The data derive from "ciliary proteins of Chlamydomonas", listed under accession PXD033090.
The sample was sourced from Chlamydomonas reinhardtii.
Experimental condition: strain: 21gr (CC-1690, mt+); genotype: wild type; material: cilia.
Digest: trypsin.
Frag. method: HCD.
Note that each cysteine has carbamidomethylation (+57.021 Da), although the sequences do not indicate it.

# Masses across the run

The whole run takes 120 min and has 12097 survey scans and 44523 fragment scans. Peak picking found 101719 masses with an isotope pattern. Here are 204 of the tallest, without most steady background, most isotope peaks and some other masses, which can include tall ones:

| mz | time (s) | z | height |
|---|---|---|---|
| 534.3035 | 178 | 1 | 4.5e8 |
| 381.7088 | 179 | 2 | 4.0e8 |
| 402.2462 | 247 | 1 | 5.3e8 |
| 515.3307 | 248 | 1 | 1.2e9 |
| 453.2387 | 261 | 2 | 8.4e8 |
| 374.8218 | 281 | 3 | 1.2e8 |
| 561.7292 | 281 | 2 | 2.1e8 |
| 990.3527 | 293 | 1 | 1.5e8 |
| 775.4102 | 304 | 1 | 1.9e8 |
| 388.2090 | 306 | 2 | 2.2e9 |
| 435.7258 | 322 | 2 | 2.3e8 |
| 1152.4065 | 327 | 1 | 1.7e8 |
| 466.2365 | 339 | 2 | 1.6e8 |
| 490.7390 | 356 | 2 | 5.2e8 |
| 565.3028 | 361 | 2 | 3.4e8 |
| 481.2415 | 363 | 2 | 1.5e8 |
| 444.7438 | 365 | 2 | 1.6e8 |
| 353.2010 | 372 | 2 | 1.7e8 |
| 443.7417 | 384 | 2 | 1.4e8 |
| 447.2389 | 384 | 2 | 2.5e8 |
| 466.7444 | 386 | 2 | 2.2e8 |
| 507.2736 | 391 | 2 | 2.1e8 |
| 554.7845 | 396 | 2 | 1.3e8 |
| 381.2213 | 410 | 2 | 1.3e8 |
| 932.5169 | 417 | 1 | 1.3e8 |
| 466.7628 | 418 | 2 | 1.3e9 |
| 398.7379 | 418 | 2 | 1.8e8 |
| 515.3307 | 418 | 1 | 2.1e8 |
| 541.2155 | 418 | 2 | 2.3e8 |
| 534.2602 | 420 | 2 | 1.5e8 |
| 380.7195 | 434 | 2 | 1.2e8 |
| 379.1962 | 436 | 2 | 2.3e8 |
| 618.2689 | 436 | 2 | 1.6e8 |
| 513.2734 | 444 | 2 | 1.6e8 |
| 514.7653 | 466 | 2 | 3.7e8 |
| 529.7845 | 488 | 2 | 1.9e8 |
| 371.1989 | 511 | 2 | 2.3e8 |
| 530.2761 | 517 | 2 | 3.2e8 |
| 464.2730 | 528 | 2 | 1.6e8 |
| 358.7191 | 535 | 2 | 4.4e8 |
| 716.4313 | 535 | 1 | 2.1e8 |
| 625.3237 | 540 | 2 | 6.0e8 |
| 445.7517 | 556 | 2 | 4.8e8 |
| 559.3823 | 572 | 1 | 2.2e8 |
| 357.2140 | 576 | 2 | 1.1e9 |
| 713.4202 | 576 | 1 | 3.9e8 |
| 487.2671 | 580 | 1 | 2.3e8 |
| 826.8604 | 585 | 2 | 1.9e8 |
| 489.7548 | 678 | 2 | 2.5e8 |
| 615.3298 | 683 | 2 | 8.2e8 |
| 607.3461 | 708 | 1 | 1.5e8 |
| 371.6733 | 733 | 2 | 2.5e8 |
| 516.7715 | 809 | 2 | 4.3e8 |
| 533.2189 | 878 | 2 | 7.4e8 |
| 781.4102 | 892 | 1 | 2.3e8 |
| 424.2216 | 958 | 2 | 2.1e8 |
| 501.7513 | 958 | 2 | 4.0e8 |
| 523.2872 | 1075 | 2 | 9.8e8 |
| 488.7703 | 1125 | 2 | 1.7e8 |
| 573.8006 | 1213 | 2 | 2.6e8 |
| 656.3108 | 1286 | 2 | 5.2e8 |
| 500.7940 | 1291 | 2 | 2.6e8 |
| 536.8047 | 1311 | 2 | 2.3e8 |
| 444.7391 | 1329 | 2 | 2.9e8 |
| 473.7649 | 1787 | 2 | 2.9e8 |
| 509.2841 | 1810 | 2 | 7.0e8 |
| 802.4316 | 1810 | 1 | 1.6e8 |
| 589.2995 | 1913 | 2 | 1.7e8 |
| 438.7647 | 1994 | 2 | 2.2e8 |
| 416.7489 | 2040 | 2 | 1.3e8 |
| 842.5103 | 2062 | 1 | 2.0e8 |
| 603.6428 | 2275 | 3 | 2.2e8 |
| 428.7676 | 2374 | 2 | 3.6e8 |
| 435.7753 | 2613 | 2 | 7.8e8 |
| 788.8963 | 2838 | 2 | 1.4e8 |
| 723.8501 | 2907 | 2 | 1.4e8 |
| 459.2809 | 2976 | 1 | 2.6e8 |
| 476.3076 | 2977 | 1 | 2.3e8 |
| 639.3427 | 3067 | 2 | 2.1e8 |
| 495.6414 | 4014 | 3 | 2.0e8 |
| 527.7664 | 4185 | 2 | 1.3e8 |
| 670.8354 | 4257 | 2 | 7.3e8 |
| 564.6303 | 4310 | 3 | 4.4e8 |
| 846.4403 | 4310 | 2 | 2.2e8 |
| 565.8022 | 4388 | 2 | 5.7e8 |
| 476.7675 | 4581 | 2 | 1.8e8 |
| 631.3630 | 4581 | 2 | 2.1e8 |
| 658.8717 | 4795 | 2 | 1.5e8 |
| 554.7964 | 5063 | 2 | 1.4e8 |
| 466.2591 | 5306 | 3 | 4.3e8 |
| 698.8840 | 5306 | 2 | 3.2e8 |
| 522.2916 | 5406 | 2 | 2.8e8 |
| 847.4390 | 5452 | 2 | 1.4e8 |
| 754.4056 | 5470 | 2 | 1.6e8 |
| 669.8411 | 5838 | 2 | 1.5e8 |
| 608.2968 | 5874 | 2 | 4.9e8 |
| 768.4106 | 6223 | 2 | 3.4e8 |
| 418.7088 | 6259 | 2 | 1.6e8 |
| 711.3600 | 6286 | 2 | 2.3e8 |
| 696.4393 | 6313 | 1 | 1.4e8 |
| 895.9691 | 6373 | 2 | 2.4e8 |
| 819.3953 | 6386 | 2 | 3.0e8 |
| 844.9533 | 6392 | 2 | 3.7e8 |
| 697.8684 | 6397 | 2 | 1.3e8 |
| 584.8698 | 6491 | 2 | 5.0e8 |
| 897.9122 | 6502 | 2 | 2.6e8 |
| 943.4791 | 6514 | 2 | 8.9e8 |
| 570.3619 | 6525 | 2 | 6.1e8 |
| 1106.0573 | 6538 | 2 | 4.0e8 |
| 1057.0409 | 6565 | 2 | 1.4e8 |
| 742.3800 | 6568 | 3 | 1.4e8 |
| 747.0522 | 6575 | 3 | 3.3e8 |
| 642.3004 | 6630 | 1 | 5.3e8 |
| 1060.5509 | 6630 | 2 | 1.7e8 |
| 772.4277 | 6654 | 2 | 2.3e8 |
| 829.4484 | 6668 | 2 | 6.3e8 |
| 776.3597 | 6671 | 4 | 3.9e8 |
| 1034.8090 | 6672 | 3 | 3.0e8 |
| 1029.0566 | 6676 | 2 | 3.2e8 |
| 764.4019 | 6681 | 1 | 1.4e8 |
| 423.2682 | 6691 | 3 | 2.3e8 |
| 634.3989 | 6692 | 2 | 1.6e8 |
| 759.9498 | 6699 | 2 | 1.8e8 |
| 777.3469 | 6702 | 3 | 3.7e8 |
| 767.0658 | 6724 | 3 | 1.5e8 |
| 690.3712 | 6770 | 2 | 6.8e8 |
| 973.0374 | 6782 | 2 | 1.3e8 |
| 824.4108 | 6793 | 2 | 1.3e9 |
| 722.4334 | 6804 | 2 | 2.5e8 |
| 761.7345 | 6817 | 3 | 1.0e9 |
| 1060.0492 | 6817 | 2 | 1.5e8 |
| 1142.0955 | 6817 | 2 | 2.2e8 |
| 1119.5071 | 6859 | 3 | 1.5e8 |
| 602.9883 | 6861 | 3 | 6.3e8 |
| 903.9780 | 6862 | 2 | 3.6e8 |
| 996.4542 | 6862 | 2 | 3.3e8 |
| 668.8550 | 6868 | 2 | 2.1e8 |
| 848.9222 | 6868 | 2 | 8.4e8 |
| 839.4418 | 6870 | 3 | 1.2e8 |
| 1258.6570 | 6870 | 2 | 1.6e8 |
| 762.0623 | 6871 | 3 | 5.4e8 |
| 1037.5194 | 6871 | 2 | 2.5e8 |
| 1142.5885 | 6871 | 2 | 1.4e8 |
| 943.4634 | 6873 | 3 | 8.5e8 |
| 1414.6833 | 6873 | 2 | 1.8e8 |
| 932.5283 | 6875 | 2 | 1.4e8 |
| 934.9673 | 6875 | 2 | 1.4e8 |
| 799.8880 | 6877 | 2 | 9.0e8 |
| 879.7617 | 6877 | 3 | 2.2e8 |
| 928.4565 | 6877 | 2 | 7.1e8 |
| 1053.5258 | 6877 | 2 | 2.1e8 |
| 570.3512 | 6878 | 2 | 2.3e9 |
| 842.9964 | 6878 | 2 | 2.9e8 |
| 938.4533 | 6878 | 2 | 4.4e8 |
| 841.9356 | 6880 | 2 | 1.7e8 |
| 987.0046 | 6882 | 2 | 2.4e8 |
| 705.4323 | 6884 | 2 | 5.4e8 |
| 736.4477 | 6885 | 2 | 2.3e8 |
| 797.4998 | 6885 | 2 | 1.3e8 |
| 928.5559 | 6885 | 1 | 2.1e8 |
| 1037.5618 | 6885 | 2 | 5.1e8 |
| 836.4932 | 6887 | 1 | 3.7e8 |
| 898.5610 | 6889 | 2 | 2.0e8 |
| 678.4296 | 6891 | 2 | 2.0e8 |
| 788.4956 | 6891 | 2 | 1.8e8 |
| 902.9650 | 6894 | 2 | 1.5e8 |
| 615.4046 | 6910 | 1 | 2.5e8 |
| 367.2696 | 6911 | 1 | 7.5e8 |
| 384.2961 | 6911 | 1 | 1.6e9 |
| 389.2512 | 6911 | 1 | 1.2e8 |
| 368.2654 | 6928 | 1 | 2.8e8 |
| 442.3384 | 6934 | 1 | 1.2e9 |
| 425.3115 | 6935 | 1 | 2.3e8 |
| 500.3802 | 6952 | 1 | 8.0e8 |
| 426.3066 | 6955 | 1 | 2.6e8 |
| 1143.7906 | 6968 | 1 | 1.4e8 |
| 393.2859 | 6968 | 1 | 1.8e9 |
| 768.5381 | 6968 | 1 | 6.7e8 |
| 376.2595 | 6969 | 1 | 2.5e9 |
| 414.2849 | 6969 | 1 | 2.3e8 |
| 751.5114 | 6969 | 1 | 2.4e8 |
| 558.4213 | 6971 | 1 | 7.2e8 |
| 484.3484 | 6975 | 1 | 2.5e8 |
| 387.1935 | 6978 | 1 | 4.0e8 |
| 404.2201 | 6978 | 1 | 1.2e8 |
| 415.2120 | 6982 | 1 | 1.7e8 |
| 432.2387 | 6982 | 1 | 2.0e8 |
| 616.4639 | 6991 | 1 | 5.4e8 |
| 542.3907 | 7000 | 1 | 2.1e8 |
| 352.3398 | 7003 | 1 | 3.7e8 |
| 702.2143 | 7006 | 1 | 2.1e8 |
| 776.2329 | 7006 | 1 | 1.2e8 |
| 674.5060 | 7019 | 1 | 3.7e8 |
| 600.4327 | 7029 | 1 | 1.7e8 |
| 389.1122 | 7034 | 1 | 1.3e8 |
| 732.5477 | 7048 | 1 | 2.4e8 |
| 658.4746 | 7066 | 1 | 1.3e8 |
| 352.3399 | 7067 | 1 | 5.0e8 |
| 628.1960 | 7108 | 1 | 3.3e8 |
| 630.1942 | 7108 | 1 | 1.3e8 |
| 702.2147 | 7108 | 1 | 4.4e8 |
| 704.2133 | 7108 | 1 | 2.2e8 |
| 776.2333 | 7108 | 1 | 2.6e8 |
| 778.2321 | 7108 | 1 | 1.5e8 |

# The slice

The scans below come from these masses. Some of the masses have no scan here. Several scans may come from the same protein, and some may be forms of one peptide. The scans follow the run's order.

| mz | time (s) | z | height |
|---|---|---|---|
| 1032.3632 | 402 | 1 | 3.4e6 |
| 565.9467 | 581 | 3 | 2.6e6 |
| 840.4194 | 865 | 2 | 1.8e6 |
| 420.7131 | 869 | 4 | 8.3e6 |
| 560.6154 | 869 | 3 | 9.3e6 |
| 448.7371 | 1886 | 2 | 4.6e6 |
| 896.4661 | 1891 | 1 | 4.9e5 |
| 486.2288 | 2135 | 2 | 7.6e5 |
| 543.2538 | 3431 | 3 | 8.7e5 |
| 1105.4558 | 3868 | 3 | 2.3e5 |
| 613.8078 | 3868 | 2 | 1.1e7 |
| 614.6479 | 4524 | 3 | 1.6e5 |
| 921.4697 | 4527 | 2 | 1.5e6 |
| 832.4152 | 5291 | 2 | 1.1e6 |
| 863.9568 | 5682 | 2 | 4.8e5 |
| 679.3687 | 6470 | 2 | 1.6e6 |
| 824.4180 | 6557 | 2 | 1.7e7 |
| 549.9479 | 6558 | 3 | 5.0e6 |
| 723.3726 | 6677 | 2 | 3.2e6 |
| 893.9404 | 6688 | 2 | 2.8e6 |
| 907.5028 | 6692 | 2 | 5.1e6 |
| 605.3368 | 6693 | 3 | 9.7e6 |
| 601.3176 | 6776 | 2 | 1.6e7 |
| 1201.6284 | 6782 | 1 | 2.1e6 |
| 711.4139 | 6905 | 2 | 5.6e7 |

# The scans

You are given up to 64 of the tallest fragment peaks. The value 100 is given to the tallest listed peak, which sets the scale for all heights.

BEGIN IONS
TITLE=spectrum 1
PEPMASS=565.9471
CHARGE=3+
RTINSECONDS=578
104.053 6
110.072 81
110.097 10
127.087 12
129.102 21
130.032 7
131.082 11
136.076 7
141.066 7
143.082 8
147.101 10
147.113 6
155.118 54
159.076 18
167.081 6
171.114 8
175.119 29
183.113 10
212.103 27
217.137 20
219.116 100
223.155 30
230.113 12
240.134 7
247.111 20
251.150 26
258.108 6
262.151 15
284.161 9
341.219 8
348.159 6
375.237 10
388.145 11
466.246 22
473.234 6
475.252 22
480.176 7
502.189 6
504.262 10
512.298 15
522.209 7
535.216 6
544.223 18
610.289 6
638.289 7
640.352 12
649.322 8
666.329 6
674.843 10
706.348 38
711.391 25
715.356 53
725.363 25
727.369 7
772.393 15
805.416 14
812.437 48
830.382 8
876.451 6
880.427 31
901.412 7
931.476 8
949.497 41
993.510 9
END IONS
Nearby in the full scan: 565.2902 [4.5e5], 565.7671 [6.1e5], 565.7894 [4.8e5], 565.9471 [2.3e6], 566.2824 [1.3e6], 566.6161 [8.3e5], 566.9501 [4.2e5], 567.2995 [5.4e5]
Sequence: M[Oxidation]VTGDNIHTAQHISR
Posterior probability: 0.99
Also possible: none found
Protein: Calcium-transporting ATPase (CHLRE_02g145100v5, A0A2K3E3U6)
Labelled peaks: imm(M) = 104.053; imm(H) = 110.072; int TG-CO = 131.082; int TG-H2O = 141.066; int TG = 159.076; y_1 = 175.119; b_2-CH4SO = 183.113; a_2 = 219.116; int IH-CO = 223.155; b_2 = 247.111; int IH = 251.150; y_2 = 262.151; b_3-CH4SO = 284.161; b_3 = 348.159; y_3 = 375.237; int TGDN = 388.145; y_8-H2O^2 = 466.246; y_8^2 = 475.252; y_4 = 512.298; y_5 = 640.352; y_12-NH3^2 = 666.329; y_12^2 = 674.843; y_6 = 711.391; y_13^2 = 725.363; y_7 = 812.437; y_8 = 949.497

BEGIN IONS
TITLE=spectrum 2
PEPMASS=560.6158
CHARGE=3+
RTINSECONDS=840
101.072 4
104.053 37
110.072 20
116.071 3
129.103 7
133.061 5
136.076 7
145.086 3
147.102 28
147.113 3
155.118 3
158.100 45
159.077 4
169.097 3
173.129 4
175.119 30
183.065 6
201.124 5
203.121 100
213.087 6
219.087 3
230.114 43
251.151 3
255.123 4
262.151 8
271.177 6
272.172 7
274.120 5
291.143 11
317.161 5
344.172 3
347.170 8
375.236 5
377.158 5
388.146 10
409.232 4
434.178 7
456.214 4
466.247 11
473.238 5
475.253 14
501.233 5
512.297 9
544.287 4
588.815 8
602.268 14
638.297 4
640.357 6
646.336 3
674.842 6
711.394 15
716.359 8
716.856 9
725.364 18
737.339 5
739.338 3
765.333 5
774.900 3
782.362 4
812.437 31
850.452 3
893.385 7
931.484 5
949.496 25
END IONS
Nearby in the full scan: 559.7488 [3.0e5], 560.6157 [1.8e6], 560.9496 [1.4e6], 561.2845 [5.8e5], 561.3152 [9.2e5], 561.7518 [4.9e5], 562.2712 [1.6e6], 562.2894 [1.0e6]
Compared with scan 1, the neutral mass is about 15.99 Da lighter. Recurring here: scan 1's y_4, y_5, y_6, y_7, y_8, y_8^2, y_12^2 and y_13^2.
Sequence: MVTGDNIHTAQHISR
Posterior probability: 0.99
Also possible: none found
Protein: Calcium-transporting ATPase (CHLRE_02g145100v5, A0A2K3E3U6)
Labelled peaks: imm(Q) = 101.072; imm(M) = 104.053; imm(H) = 110.072; int TG = 159.077; int VT-CO = 173.129; y_1 = 175.119; int VT = 201.124; a_2 = 203.121; int IH = 251.151; y_2 = 262.151; y_3 = 375.236; int TGDN = 388.146; y_8-H2O^2 = 466.247; y_8^2 = 475.253; y_4 = 512.297; y_10^2 = 588.815; y_5 = 640.357; y_11^2 = 646.336; y_12^2 = 674.842; y_6 = 711.394; y_13-H2O^2 = 716.359; y_13-NH3^2 = 716.856; y_13^2 = 725.364; y_14^2 = 774.900; y_7 = 812.437; y_8-H2O = 931.484; y_8 = 949.496

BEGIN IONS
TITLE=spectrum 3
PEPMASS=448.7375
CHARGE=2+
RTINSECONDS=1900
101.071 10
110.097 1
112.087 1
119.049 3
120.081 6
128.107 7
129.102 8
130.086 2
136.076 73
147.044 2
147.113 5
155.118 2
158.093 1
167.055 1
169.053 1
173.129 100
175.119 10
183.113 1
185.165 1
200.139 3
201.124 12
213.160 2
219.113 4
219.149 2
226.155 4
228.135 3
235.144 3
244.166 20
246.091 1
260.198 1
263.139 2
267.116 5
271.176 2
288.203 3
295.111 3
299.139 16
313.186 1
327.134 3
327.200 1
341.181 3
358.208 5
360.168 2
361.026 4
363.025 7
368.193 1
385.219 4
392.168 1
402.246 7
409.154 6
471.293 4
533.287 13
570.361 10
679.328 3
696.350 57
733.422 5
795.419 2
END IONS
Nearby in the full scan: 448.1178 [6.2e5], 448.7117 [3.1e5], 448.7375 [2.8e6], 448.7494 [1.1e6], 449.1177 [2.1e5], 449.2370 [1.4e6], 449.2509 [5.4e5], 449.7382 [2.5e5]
Sequence: TVYMNIR
Posterior probability: 0.99
Also possible: none found
Protein: Calcium-transporting ATPase (CHLRE_02g145100v5, A0A2K3E3U6)
Labelled peaks: imm(R-NH3) = 112.087; imm(Y) = 136.076; y_1-NH3 = 158.093; a_2 = 173.129; y_1 = 175.119; b_2-H2O = 183.113; int NI-CO = 200.139; b_2 = 201.124; int NI = 228.135; int VY-CO = 235.144; int MN = 246.091; int VY = 263.139; int YM-CO = 267.116; y_2-NH3 = 271.176; y_2 = 288.203; int YM = 295.111; y_3-NH3 = 385.219; y_3 = 402.246; int YMN = 409.154; y_4 = 533.287; y_5-NH3 = 679.328; y_5 = 696.350; y_6 = 795.419
Likely also present: YYVLNPK, 2+, precursor 448.75. Ions: y_1 = 147.113; y_2 = 244.166; b_2 = 327.134; y_3 = 358.208; y_4 = 471.293; y_5 = 570.361; y_6 = 733.422

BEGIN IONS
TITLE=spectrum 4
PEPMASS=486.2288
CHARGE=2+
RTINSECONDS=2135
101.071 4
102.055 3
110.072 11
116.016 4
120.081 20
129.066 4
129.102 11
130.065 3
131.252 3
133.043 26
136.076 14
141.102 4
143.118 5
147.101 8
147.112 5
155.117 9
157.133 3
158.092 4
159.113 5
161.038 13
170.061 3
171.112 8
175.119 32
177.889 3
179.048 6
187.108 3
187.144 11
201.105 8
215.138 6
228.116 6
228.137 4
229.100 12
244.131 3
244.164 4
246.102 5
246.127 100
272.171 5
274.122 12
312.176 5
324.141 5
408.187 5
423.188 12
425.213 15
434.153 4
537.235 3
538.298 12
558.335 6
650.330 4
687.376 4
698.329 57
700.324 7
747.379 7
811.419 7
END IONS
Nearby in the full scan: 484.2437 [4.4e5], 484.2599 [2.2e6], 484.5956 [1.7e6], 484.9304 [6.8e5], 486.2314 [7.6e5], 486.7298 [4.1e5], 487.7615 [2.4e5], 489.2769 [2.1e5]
Sequence: CICLSYR
Posterior probability: 0.99
Also possible: none found
Protein: Calcium-transporting ATPase (CHLRE_02g145100v5, A0A2K3E3U6)
Labelled peaks: a_1 = 133.043; imm(Y) = 136.076; y_1-NH3 = 158.092; y_1 = 175.119; a_2 = 246.127; b_2 = 274.122; y_3-NH3 = 408.187; y_3 = 425.213; b_3 = 434.153; y_4 = 538.298; y_5 = 698.329; y_6 = 811.419

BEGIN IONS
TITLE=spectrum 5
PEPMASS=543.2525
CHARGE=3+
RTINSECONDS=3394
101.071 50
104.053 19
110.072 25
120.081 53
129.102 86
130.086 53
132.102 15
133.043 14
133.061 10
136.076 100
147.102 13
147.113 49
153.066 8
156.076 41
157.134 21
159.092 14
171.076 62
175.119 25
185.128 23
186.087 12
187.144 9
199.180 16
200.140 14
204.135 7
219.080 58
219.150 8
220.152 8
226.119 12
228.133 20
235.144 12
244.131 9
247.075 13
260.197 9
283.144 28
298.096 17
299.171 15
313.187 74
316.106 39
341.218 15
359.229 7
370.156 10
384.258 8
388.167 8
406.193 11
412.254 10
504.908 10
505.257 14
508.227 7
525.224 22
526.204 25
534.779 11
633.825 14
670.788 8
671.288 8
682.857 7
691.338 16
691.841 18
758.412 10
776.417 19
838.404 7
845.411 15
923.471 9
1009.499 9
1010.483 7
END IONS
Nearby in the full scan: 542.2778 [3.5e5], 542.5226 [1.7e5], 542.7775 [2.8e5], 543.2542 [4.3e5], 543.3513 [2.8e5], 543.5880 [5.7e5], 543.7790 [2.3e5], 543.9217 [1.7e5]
Sequence: DMDKEWDREYLK
Posterior probability: 0.90
Also possible: none found
Protein: Calcium-transporting ATPase (CHLRE_02g145100v5, A0A2K3E3U6)
Labelled peaks: imm(M) = 104.053; y_1-H2O = 129.102; y_1-NH3 = 130.086; imm(Y) = 136.076; y_1 = 147.113; imm(W) = 159.092; a_2 = 219.080; b_2 = 247.075; y_2 = 260.197; int EYL = 406.193; y_11^3 = 504.908; y_7^2 = 505.257; y_9^2 = 633.825; y_10^2 = 691.338; y_10^2 13C = 691.841; y_7 = 1009.499

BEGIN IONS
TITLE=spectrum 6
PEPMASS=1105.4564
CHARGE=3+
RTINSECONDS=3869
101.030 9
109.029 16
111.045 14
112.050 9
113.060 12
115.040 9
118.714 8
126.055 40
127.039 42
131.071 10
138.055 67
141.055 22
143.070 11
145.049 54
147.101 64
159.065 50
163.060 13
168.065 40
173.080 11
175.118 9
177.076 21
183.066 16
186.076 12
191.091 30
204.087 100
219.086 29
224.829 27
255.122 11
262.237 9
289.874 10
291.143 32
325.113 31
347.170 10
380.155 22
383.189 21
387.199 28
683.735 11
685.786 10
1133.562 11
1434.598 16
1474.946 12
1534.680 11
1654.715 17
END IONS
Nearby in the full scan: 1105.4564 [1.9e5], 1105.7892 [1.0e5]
Sequence: no confident match

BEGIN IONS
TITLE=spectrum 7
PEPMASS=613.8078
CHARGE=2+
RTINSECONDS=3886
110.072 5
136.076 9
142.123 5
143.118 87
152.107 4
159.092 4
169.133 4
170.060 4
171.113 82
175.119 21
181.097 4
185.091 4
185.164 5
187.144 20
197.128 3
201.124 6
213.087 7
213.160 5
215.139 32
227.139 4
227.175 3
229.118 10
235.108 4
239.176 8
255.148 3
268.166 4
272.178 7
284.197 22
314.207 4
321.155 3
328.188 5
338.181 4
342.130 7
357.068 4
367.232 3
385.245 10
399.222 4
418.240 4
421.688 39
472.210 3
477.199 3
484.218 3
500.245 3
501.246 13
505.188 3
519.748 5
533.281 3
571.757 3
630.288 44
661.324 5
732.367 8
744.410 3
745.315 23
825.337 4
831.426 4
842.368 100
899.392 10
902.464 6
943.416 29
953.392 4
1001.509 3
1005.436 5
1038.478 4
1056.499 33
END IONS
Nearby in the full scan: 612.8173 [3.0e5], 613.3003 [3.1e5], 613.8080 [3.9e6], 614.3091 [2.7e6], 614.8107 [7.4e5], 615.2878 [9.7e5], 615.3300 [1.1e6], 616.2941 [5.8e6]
Sequence: AVLTPDEYYR
Posterior probability: 0.99
Also possible: none found
Protein: Calcium-transporting ATPase (CHLRE_02g145100v5, A0A2K3E3U6)
Labelled peaks: imm(Y) = 136.076; a_2 = 143.118; b_2 = 171.113; y_1 = 175.119; int PD-CO = 185.091; int VL-CO = 185.164; int LT-CO = 187.144; int LT-H2O = 197.128; int PD = 213.087; int VL = 213.160; int LT = 215.139; b_3 = 284.197; int VLT = 314.207; y_2-NH3 = 321.155; y_2 = 338.181; int PDE = 342.130; b_4-H2O = 367.232; b_4 = 385.245; y_6^2 = 421.688; y_7^2 = 472.210; y_3-NH3 = 484.218; y_3 = 501.246; y_8-H2O^2 = 519.748; y_4 = 630.288; y_5 = 745.315; y_6-NH3 = 825.337; y_6 = 842.368; y_7 = 943.416; y_8 = 1056.499

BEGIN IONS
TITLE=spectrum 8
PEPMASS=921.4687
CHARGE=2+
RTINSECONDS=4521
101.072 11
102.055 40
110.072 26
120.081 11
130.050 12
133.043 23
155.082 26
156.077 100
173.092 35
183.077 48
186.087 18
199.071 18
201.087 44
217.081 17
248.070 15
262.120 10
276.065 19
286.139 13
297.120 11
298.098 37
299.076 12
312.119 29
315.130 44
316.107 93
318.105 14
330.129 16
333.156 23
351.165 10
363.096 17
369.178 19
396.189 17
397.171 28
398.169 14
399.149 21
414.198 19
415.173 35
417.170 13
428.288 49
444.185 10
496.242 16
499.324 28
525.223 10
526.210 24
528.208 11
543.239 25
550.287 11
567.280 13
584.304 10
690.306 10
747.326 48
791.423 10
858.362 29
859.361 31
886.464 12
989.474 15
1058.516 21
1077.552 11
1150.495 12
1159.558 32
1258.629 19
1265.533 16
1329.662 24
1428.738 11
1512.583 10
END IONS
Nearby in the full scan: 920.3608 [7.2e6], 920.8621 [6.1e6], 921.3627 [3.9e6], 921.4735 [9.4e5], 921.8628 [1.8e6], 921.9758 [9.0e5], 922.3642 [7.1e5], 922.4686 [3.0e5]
Sequence: QGEVVAVTGDGTNDAPALK
Posterior probability: 0.99
Also possible: none found
Protein: Calcium-transporting ATPase (CHLRE_02g145100v5, A0A2K3E3U6)
Labelled peaks: a_1 = 101.072; imm(E) = 102.055; b_2 = 186.087; int GEV = 286.139; b_3-H2O = 297.120; b_3 = 315.130; b_4-H2O = 396.189; b_4-NH3 = 397.171; int NDAP = 398.169; b_4 = 414.198; y_4 = 428.288; b_5-NH3 = 496.242; y_5 = 499.324; b_6-NH3 = 567.280; b_6 = 584.304; y_9 = 886.464; y_11 = 1058.516; y_12 = 1159.558; y_13 = 1258.629; y_14 = 1329.662; y_15 = 1428.738

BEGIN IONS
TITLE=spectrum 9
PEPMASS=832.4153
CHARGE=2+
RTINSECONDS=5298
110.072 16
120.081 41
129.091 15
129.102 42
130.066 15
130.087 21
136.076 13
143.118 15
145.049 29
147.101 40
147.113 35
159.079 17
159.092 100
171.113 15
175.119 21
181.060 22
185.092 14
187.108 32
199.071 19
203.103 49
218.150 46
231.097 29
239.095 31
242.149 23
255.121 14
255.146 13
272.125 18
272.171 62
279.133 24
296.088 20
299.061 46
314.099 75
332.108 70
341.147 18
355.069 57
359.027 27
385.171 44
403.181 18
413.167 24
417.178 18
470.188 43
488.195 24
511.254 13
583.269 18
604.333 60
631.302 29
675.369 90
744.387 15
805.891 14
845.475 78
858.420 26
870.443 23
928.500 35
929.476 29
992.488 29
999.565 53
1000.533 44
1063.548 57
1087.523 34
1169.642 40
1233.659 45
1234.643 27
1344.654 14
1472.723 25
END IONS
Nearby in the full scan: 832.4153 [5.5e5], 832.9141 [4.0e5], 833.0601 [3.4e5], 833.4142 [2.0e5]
Sequence: ESDVGLAM[Oxidation]GIAGTEVAK
Posterior probability: 0.99
Also possible: none found
Protein: Calcium-transporting ATPase (CHLRE_02g145100v5, A0A2K3E3U6)
Labelled peaks: y_1-H2O = 129.102; y_1-NH3 = 130.087; y_1 = 147.113; b_2-H2O = 199.071; y_2 = 218.150; int GLA = 242.149; int DVG = 272.125; b_3-H2O = 314.099; b_3 = 332.108; b_4-H2O = 413.167; b_5-H2O = 470.188; b_5 = 488.195; b_6-H2O = 583.269; y_6 = 604.333; y_7 = 675.369; y_9 = 845.475; y_11 = 1063.548; y_13 = 1233.659

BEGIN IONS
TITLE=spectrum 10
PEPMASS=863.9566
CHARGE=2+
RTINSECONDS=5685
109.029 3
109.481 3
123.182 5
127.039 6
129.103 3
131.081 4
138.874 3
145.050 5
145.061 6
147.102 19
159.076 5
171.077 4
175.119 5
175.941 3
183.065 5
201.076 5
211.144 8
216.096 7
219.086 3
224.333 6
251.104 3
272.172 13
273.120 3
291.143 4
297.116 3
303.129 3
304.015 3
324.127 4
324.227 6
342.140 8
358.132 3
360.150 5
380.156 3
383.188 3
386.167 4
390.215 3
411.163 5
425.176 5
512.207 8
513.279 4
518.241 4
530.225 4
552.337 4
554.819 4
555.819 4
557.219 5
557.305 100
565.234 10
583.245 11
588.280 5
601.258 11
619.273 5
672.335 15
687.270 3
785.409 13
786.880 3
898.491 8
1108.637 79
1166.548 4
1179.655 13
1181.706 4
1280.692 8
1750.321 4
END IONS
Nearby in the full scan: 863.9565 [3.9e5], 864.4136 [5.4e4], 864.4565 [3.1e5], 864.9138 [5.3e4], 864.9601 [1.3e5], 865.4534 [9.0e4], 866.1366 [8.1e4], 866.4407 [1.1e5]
Sequence: SAGSGSTAPLLIDPSTPR
Posterior probability: 0.99
Also possible: none found
Protein: Calcium-transporting ATPase (CHLRE_02g145100v5, A0A2K3E3U6)
Labelled peaks: a_2 = 131.081; int GS = 145.061; b_2 = 159.076; y_1 = 175.119; int PL = 211.144; b_3 = 216.096; y_2 = 272.172; int AGSG = 273.120; b_4 = 303.129; int PLL = 324.227; b_5-H2O = 342.140; b_5 = 360.150; b_7-H2O = 530.225; int PLLID = 552.337; y_10^2 = 554.819; y_5 = 557.305; b_8-H2O = 601.258; b_8 = 619.273; y_6 = 672.335; y_7 = 785.409; y_8 = 898.491; y_10 = 1108.637; y_11 = 1179.655

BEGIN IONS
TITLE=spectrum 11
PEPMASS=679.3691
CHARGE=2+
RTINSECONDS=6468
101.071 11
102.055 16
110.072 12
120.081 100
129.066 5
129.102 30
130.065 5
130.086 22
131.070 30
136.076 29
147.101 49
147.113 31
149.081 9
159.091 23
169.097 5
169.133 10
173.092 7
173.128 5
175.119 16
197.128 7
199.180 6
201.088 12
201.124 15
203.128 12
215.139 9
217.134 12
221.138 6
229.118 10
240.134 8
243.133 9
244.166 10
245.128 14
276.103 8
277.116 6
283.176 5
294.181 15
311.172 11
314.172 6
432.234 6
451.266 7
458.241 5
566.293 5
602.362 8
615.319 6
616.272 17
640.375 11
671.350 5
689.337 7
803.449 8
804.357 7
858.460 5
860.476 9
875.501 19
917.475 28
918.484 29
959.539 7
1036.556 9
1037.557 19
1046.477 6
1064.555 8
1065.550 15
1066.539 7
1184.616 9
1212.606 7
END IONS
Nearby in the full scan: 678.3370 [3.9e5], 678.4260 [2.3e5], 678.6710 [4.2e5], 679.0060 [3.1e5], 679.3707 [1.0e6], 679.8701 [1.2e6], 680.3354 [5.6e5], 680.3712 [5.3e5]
Sequence: RIQLEYNFFK
Posterior probability: 0.99
Also possible: none found
Protein: Calcium-transporting ATPase (CHLRE_02g145100v5, A0A2K3E3U6)
Labelled peaks: imm(Q) = 101.071; imm(E) = 102.055; imm(F) = 120.081; y_1-H2O = 129.102; y_1-NH3 = 130.086; imm(Y) = 136.076; y_1 = 147.113; y_2 = 294.181; b_5 = 640.375; b_6 = 803.449; b_7 = 917.475; b_7 13C = 918.484; a_8 = 1036.556; b_8 = 1064.555; y_9-NH3 = 1184.616

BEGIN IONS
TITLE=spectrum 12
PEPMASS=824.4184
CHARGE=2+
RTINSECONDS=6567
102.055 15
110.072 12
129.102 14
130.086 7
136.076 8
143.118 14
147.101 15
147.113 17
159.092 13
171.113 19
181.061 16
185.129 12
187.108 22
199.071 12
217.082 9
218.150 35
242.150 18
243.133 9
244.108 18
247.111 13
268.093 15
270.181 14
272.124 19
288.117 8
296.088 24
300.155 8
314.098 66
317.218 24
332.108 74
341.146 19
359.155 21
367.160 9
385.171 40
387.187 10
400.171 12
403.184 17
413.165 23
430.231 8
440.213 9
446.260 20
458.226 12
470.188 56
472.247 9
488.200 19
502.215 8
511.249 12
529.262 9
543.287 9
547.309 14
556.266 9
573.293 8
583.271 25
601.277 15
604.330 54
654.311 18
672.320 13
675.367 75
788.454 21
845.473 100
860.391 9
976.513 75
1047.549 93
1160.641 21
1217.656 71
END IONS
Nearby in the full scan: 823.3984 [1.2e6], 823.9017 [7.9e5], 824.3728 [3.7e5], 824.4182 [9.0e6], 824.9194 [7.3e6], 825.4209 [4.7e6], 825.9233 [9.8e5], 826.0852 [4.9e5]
Against scan 9, this peptide measures about 15.99 Da lighter. Recurring here: that scan's b_3, b_5, y_1, y_2, y_6, y_7 and y_9. Moved by the same mass: that scan's y_11 to 1047.549, y_13 to 1217.656.
Sequence: ESDVGLAMGIAGTEVAK
Posterior probability: 0.99
Also possible: none found
Protein: Calcium-transporting ATPase (CHLRE_02g145100v5, A0A2K3E3U6)
Labelled peaks: a_1 = 102.055; y_1-H2O = 129.102; y_1-NH3 = 130.086; int GL-CO = 143.118; y_1 = 147.113; int GL = 171.113; int LA = 185.129; b_2-H2O = 199.071; b_2 = 217.082; y_2 = 218.150; int GLA = 242.150; int VGL = 270.181; int DVG = 272.124; int GTE = 288.117; int EVA = 300.155; b_3-H2O = 314.098; y_3 = 317.218; b_3 = 332.108; int SDVG = 359.155; int GTEV = 387.187; b_4-H2O = 413.165; y_4 = 446.260; b_5-H2O = 470.188; b_5 = 488.200; y_5 = 547.309; b_6-H2O = 583.271; b_6 = 601.277; y_6 = 604.330; b_7-H2O = 654.311; b_7 = 672.320; y_7 = 675.367; y_8 = 788.454; y_9 = 845.473; y_10 = 976.513; y_11 = 1047.549; y_12 = 1160.641; y_13 = 1217.656

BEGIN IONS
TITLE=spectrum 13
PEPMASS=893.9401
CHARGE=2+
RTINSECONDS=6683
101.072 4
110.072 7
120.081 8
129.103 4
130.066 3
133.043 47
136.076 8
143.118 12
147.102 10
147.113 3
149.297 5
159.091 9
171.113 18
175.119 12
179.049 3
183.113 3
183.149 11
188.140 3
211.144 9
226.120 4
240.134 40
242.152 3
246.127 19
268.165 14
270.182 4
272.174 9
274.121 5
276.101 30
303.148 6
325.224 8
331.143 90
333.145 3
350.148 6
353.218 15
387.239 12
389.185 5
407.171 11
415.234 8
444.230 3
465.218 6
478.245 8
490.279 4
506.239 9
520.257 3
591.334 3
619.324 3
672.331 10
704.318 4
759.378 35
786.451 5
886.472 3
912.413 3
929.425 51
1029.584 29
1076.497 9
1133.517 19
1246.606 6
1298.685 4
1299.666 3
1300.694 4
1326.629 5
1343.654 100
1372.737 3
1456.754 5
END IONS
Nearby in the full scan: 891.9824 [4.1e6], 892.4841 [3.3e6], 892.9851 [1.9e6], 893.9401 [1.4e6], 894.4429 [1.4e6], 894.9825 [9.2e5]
Sequence: AVCIPLGFPQGTNCPR
Posterior probability: 0.99
Also possible: none found
Protein: Calcium-transporting ATPase (CHLRE_02g145100v5, A0A2K3E3U6)
Labelled peaks: imm(Q) = 101.072; imm(F) = 120.081; imm(C(cam)) = 133.043; a_2 = 143.118; b_2 = 171.113; y_1 = 175.119; int IP-CO = 183.149; int IP = 211.144; int PQ = 226.120; int CI-CO = 246.127; int PLG = 268.165; y_2 = 272.174; int CI = 274.121; a_3 = 303.148; b_3 = 331.143; int PLGF = 415.234; b_4 = 444.230; y_8^2 = 465.218; y_12^2 = 672.331; y_6 = 704.318; y_8-NH3 = 912.413; y_8 = 929.425; y_9 = 1076.497; y_10 = 1133.517; y_11 = 1246.606; y_12-NH3 = 1326.629; y_12 = 1343.654; y_13 = 1456.754

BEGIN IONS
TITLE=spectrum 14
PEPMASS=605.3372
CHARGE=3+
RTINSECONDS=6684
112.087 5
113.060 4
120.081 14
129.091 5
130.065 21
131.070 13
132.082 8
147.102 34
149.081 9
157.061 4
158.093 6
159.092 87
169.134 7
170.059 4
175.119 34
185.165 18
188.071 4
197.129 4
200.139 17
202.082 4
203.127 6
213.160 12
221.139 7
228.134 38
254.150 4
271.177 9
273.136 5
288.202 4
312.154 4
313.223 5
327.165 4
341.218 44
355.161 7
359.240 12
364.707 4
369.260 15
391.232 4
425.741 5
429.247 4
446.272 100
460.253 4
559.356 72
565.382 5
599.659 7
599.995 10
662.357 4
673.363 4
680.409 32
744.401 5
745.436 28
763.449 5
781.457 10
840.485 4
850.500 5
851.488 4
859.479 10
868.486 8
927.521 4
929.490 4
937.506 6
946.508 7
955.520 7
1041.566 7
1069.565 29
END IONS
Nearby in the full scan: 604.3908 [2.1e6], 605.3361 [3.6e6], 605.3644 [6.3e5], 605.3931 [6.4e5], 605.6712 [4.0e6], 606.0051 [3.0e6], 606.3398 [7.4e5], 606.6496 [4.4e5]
Sequence: LVRPVDTSSNWLSALR
Posterior probability: 0.99
Also possible: none found
Protein: Calcium-transporting ATPase (CHLRE_02g145100v5, A0A2K3E3U6)
Labelled peaks: imm(R-NH3) = 112.087; y_1-NH3 = 158.093; imm(W) = 159.092; int PV-CO = 169.134; y_1 = 175.119; a_2 = 185.165; int PV = 197.129; int SN = 202.082; b_2 = 213.160; y_2-NH3 = 271.177; y_2 = 288.202; int PVD = 312.154; y_3 = 359.240; y_6-NH3^2 = 364.707; b_3 = 369.260; b_7^2 = 391.232; b_8-H2O^2 = 425.741; y_4-NH3 = 429.247; y_4 = 446.272; y_5 = 559.356; b_5 = 565.382; prec-NH3^3 = 599.659; prec-NH3^3 13C = 599.995; b_6 = 680.409; y_6 = 745.436; b_7-H2O = 763.449; b_7 = 781.457; y_7 = 859.479; b_8 = 868.486; a_9 = 927.521; y_8-NH3 = 929.490; b_9-H2O = 937.506; y_8 = 946.508; b_9 = 955.520; a_10 = 1041.566; b_10 = 1069.565

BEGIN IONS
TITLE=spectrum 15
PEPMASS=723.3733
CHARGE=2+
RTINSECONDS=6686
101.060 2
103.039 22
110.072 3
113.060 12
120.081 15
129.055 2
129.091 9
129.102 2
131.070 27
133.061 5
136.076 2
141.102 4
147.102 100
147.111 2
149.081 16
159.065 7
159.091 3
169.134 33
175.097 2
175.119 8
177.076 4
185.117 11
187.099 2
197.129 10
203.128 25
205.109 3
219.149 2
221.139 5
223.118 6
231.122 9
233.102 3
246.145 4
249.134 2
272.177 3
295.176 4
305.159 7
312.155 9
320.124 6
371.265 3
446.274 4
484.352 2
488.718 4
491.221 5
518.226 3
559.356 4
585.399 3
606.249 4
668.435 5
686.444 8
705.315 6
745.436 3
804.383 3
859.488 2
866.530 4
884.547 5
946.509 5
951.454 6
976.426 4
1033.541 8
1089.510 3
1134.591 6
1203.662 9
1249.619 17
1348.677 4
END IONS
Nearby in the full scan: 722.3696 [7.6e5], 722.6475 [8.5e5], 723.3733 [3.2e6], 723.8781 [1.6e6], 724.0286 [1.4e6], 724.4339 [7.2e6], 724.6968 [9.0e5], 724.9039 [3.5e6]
Relative to scan 14, this peptide measures about 368.26 Da lighter. Shared peaks include that scan's y_1, y_4, y_5, y_6 and y_8. Moved by the same mass: scan 14's b_5 to 197.129 (b_2 here), b_6 to 312.155 (b_3 here).
Sequence: PVDTSSNWLSALR
Posterior probability: 0.99
Also possible: none found
Protein: Calcium-transporting ATPase (CHLRE_02g145100v5, A0A2K3E3U6)
Labelled peaks: imm(W) = 159.091; a_2 = 169.134; y_1 = 175.119; b_2 = 197.129; b_3 = 312.155; y_4 = 446.274; y_5 = 559.356; y_6 = 745.436; y_8 = 946.509; y_9 = 1033.541; y_10 = 1134.591; y_11 = 1249.619; y_12 = 1348.677

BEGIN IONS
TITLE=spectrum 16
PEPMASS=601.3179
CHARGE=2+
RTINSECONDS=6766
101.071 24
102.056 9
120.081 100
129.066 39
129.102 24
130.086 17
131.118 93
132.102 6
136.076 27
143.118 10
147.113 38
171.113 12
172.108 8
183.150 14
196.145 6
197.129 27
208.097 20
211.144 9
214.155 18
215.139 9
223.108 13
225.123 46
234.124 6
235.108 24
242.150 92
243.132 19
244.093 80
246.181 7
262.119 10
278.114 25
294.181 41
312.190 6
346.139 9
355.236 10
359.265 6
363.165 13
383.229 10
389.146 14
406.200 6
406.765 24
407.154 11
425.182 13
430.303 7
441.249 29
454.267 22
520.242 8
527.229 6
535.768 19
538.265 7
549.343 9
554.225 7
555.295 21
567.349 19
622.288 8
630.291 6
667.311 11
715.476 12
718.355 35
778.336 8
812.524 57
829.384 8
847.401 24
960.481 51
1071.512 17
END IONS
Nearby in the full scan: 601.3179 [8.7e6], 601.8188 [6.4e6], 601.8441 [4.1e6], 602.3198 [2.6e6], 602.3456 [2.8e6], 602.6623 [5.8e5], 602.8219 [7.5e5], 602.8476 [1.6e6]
Sequence: IQLEYNFFK
Posterior probability: 0.99
Also possible: none found
Protein: Calcium-transporting ATPase (CHLRE_02g145100v5, A0A2K3E3U6)
Labelled peaks: imm(Q) = 101.071; imm(E) = 102.056; imm(F) = 120.081; y_1-H2O = 129.102; y_1-NH3 = 130.086; imm(Y) = 136.076; y_1 = 147.113; a_2 = 214.155; int LE-CO = 215.139; b_2-NH3 = 225.123; int NF-CO = 234.124; b_2 = 242.150; int LE = 243.132; int NF = 262.119; int YN = 278.114; y_2 = 294.181; b_3 = 355.236; int EYN-H2O = 389.146; int LEY = 406.200; int EYN = 407.154; int YNF = 425.182; y_3 = 441.249; int LEYN = 520.242; y_8-H2O^2 = 535.768; y_4-NH3 = 538.265; int EYNF = 554.225; y_4 = 555.295; y_5 = 718.355; y_6-H2O = 829.384; y_6 = 847.401; y_7 = 960.481; y_8-NH3 = 1071.512

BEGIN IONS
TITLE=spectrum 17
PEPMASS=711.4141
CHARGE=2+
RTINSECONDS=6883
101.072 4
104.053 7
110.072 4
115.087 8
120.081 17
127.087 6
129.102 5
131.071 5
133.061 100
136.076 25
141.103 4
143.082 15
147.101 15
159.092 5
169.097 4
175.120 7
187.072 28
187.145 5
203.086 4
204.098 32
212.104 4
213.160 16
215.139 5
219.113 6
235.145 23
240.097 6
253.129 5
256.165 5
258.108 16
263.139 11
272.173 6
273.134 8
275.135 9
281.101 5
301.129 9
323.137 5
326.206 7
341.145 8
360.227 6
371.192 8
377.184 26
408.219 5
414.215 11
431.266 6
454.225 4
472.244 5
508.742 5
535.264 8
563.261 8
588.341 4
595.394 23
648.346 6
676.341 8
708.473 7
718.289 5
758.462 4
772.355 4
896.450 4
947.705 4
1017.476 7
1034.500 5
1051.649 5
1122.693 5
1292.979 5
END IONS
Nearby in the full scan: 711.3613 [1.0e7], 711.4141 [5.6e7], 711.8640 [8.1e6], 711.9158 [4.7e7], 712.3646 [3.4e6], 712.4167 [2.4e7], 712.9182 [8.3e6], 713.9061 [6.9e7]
Sequence: AMPATELIPLLPR
Posterior probability: 0.90
Also possible: none found
Protein: Calcium-transporting ATPase (CHLRE_02g145100v5, A0A2K3E3U6)
Labelled peaks: imm(M) = 104.053; y_1 = 175.120; b_2 = 203.086; y_2 = 272.173; y_5 = 595.394; y_6 = 708.473; y_9 = 1051.649; y_10 = 1122.693

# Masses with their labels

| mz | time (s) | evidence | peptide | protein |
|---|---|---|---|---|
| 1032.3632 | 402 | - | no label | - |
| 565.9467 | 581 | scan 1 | M[Oxidation]VTGDNIHTAQHISR | Calcium-transporting ATPase (A0A2K3E3U6) |
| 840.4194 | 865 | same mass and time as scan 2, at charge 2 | MVTGDNIHTAQHISR | Calcium-transporting ATPase (A0A2K3E3U6) |
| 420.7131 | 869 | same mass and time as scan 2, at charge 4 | MVTGDNIHTAQHISR | Calcium-transporting ATPase (A0A2K3E3U6) |
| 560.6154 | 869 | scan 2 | MVTGDNIHTAQHISR | Calcium-transporting ATPase (A0A2K3E3U6) |
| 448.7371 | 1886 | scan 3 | TVYMNIR | Calcium-transporting ATPase (A0A2K3E3U6) |
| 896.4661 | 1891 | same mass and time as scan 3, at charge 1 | TVYMNIR | Calcium-transporting ATPase (A0A2K3E3U6) |
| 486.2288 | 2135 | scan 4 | CICLSYR | Calcium-transporting ATPase (A0A2K3E3U6) |
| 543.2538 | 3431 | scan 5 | DMDKEWDREYLK | Calcium-transporting ATPase (A0A2K3E3U6) |
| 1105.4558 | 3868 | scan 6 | no label | - |
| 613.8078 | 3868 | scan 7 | AVLTPDEYYR | Calcium-transporting ATPase (A0A2K3E3U6) |
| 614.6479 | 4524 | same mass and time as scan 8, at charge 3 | QGEVVAVTGDGTNDAPALK | Calcium-transporting ATPase (A0A2K3E3U6) |
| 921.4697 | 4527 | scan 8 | QGEVVAVTGDGTNDAPALK | Calcium-transporting ATPase (A0A2K3E3U6) |
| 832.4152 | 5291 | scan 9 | ESDVGLAM[Oxidation]GIAGTEVAK | Calcium-transporting ATPase (A0A2K3E3U6) |
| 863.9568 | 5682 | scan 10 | SAGSGSTAPLLIDPSTPR | Calcium-transporting ATPase (A0A2K3E3U6) |
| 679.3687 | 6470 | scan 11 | RIQLEYNFFK | Calcium-transporting ATPase (A0A2K3E3U6) |
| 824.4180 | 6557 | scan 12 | ESDVGLAMGIAGTEVAK | Calcium-transporting ATPase (A0A2K3E3U6) |
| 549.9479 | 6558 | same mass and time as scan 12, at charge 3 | ESDVGLAMGIAGTEVAK | Calcium-transporting ATPase (A0A2K3E3U6) |
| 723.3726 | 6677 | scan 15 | PVDTSSNWLSALR | Calcium-transporting ATPase (A0A2K3E3U6) |
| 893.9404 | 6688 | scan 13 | AVCIPLGFPQGTNCPR | Calcium-transporting ATPase (A0A2K3E3U6) |
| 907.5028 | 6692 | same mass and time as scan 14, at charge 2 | LVRPVDTSSNWLSALR | Calcium-transporting ATPase (A0A2K3E3U6) |
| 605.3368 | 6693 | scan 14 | LVRPVDTSSNWLSALR | Calcium-transporting ATPase (A0A2K3E3U6) |
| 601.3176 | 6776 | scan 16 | IQLEYNFFK | Calcium-transporting ATPase (A0A2K3E3U6) |
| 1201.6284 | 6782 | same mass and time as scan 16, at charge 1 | IQLEYNFFK | Calcium-transporting ATPase (A0A2K3E3U6) |
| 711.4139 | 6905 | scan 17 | AMPATELIPLLPR | Calcium-transporting ATPase (A0A2K3E3U6) |

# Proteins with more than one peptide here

- Scans 1, 2, 3, 4, 5, 7, 8, 9, 10, 11, 12, 13, 14, 15, 16 and 17: 14 peptides of Calcium-transporting ATPase (CHLRE_02g145100v5, A0A2K3E3U6). These scans cover residues 545-551, 607-621, 640-652, 674-709, 733-739, 844-853, 913-928, 938-949, 975-984, 1048-1063 and 1165-1182 of its 1184 residues.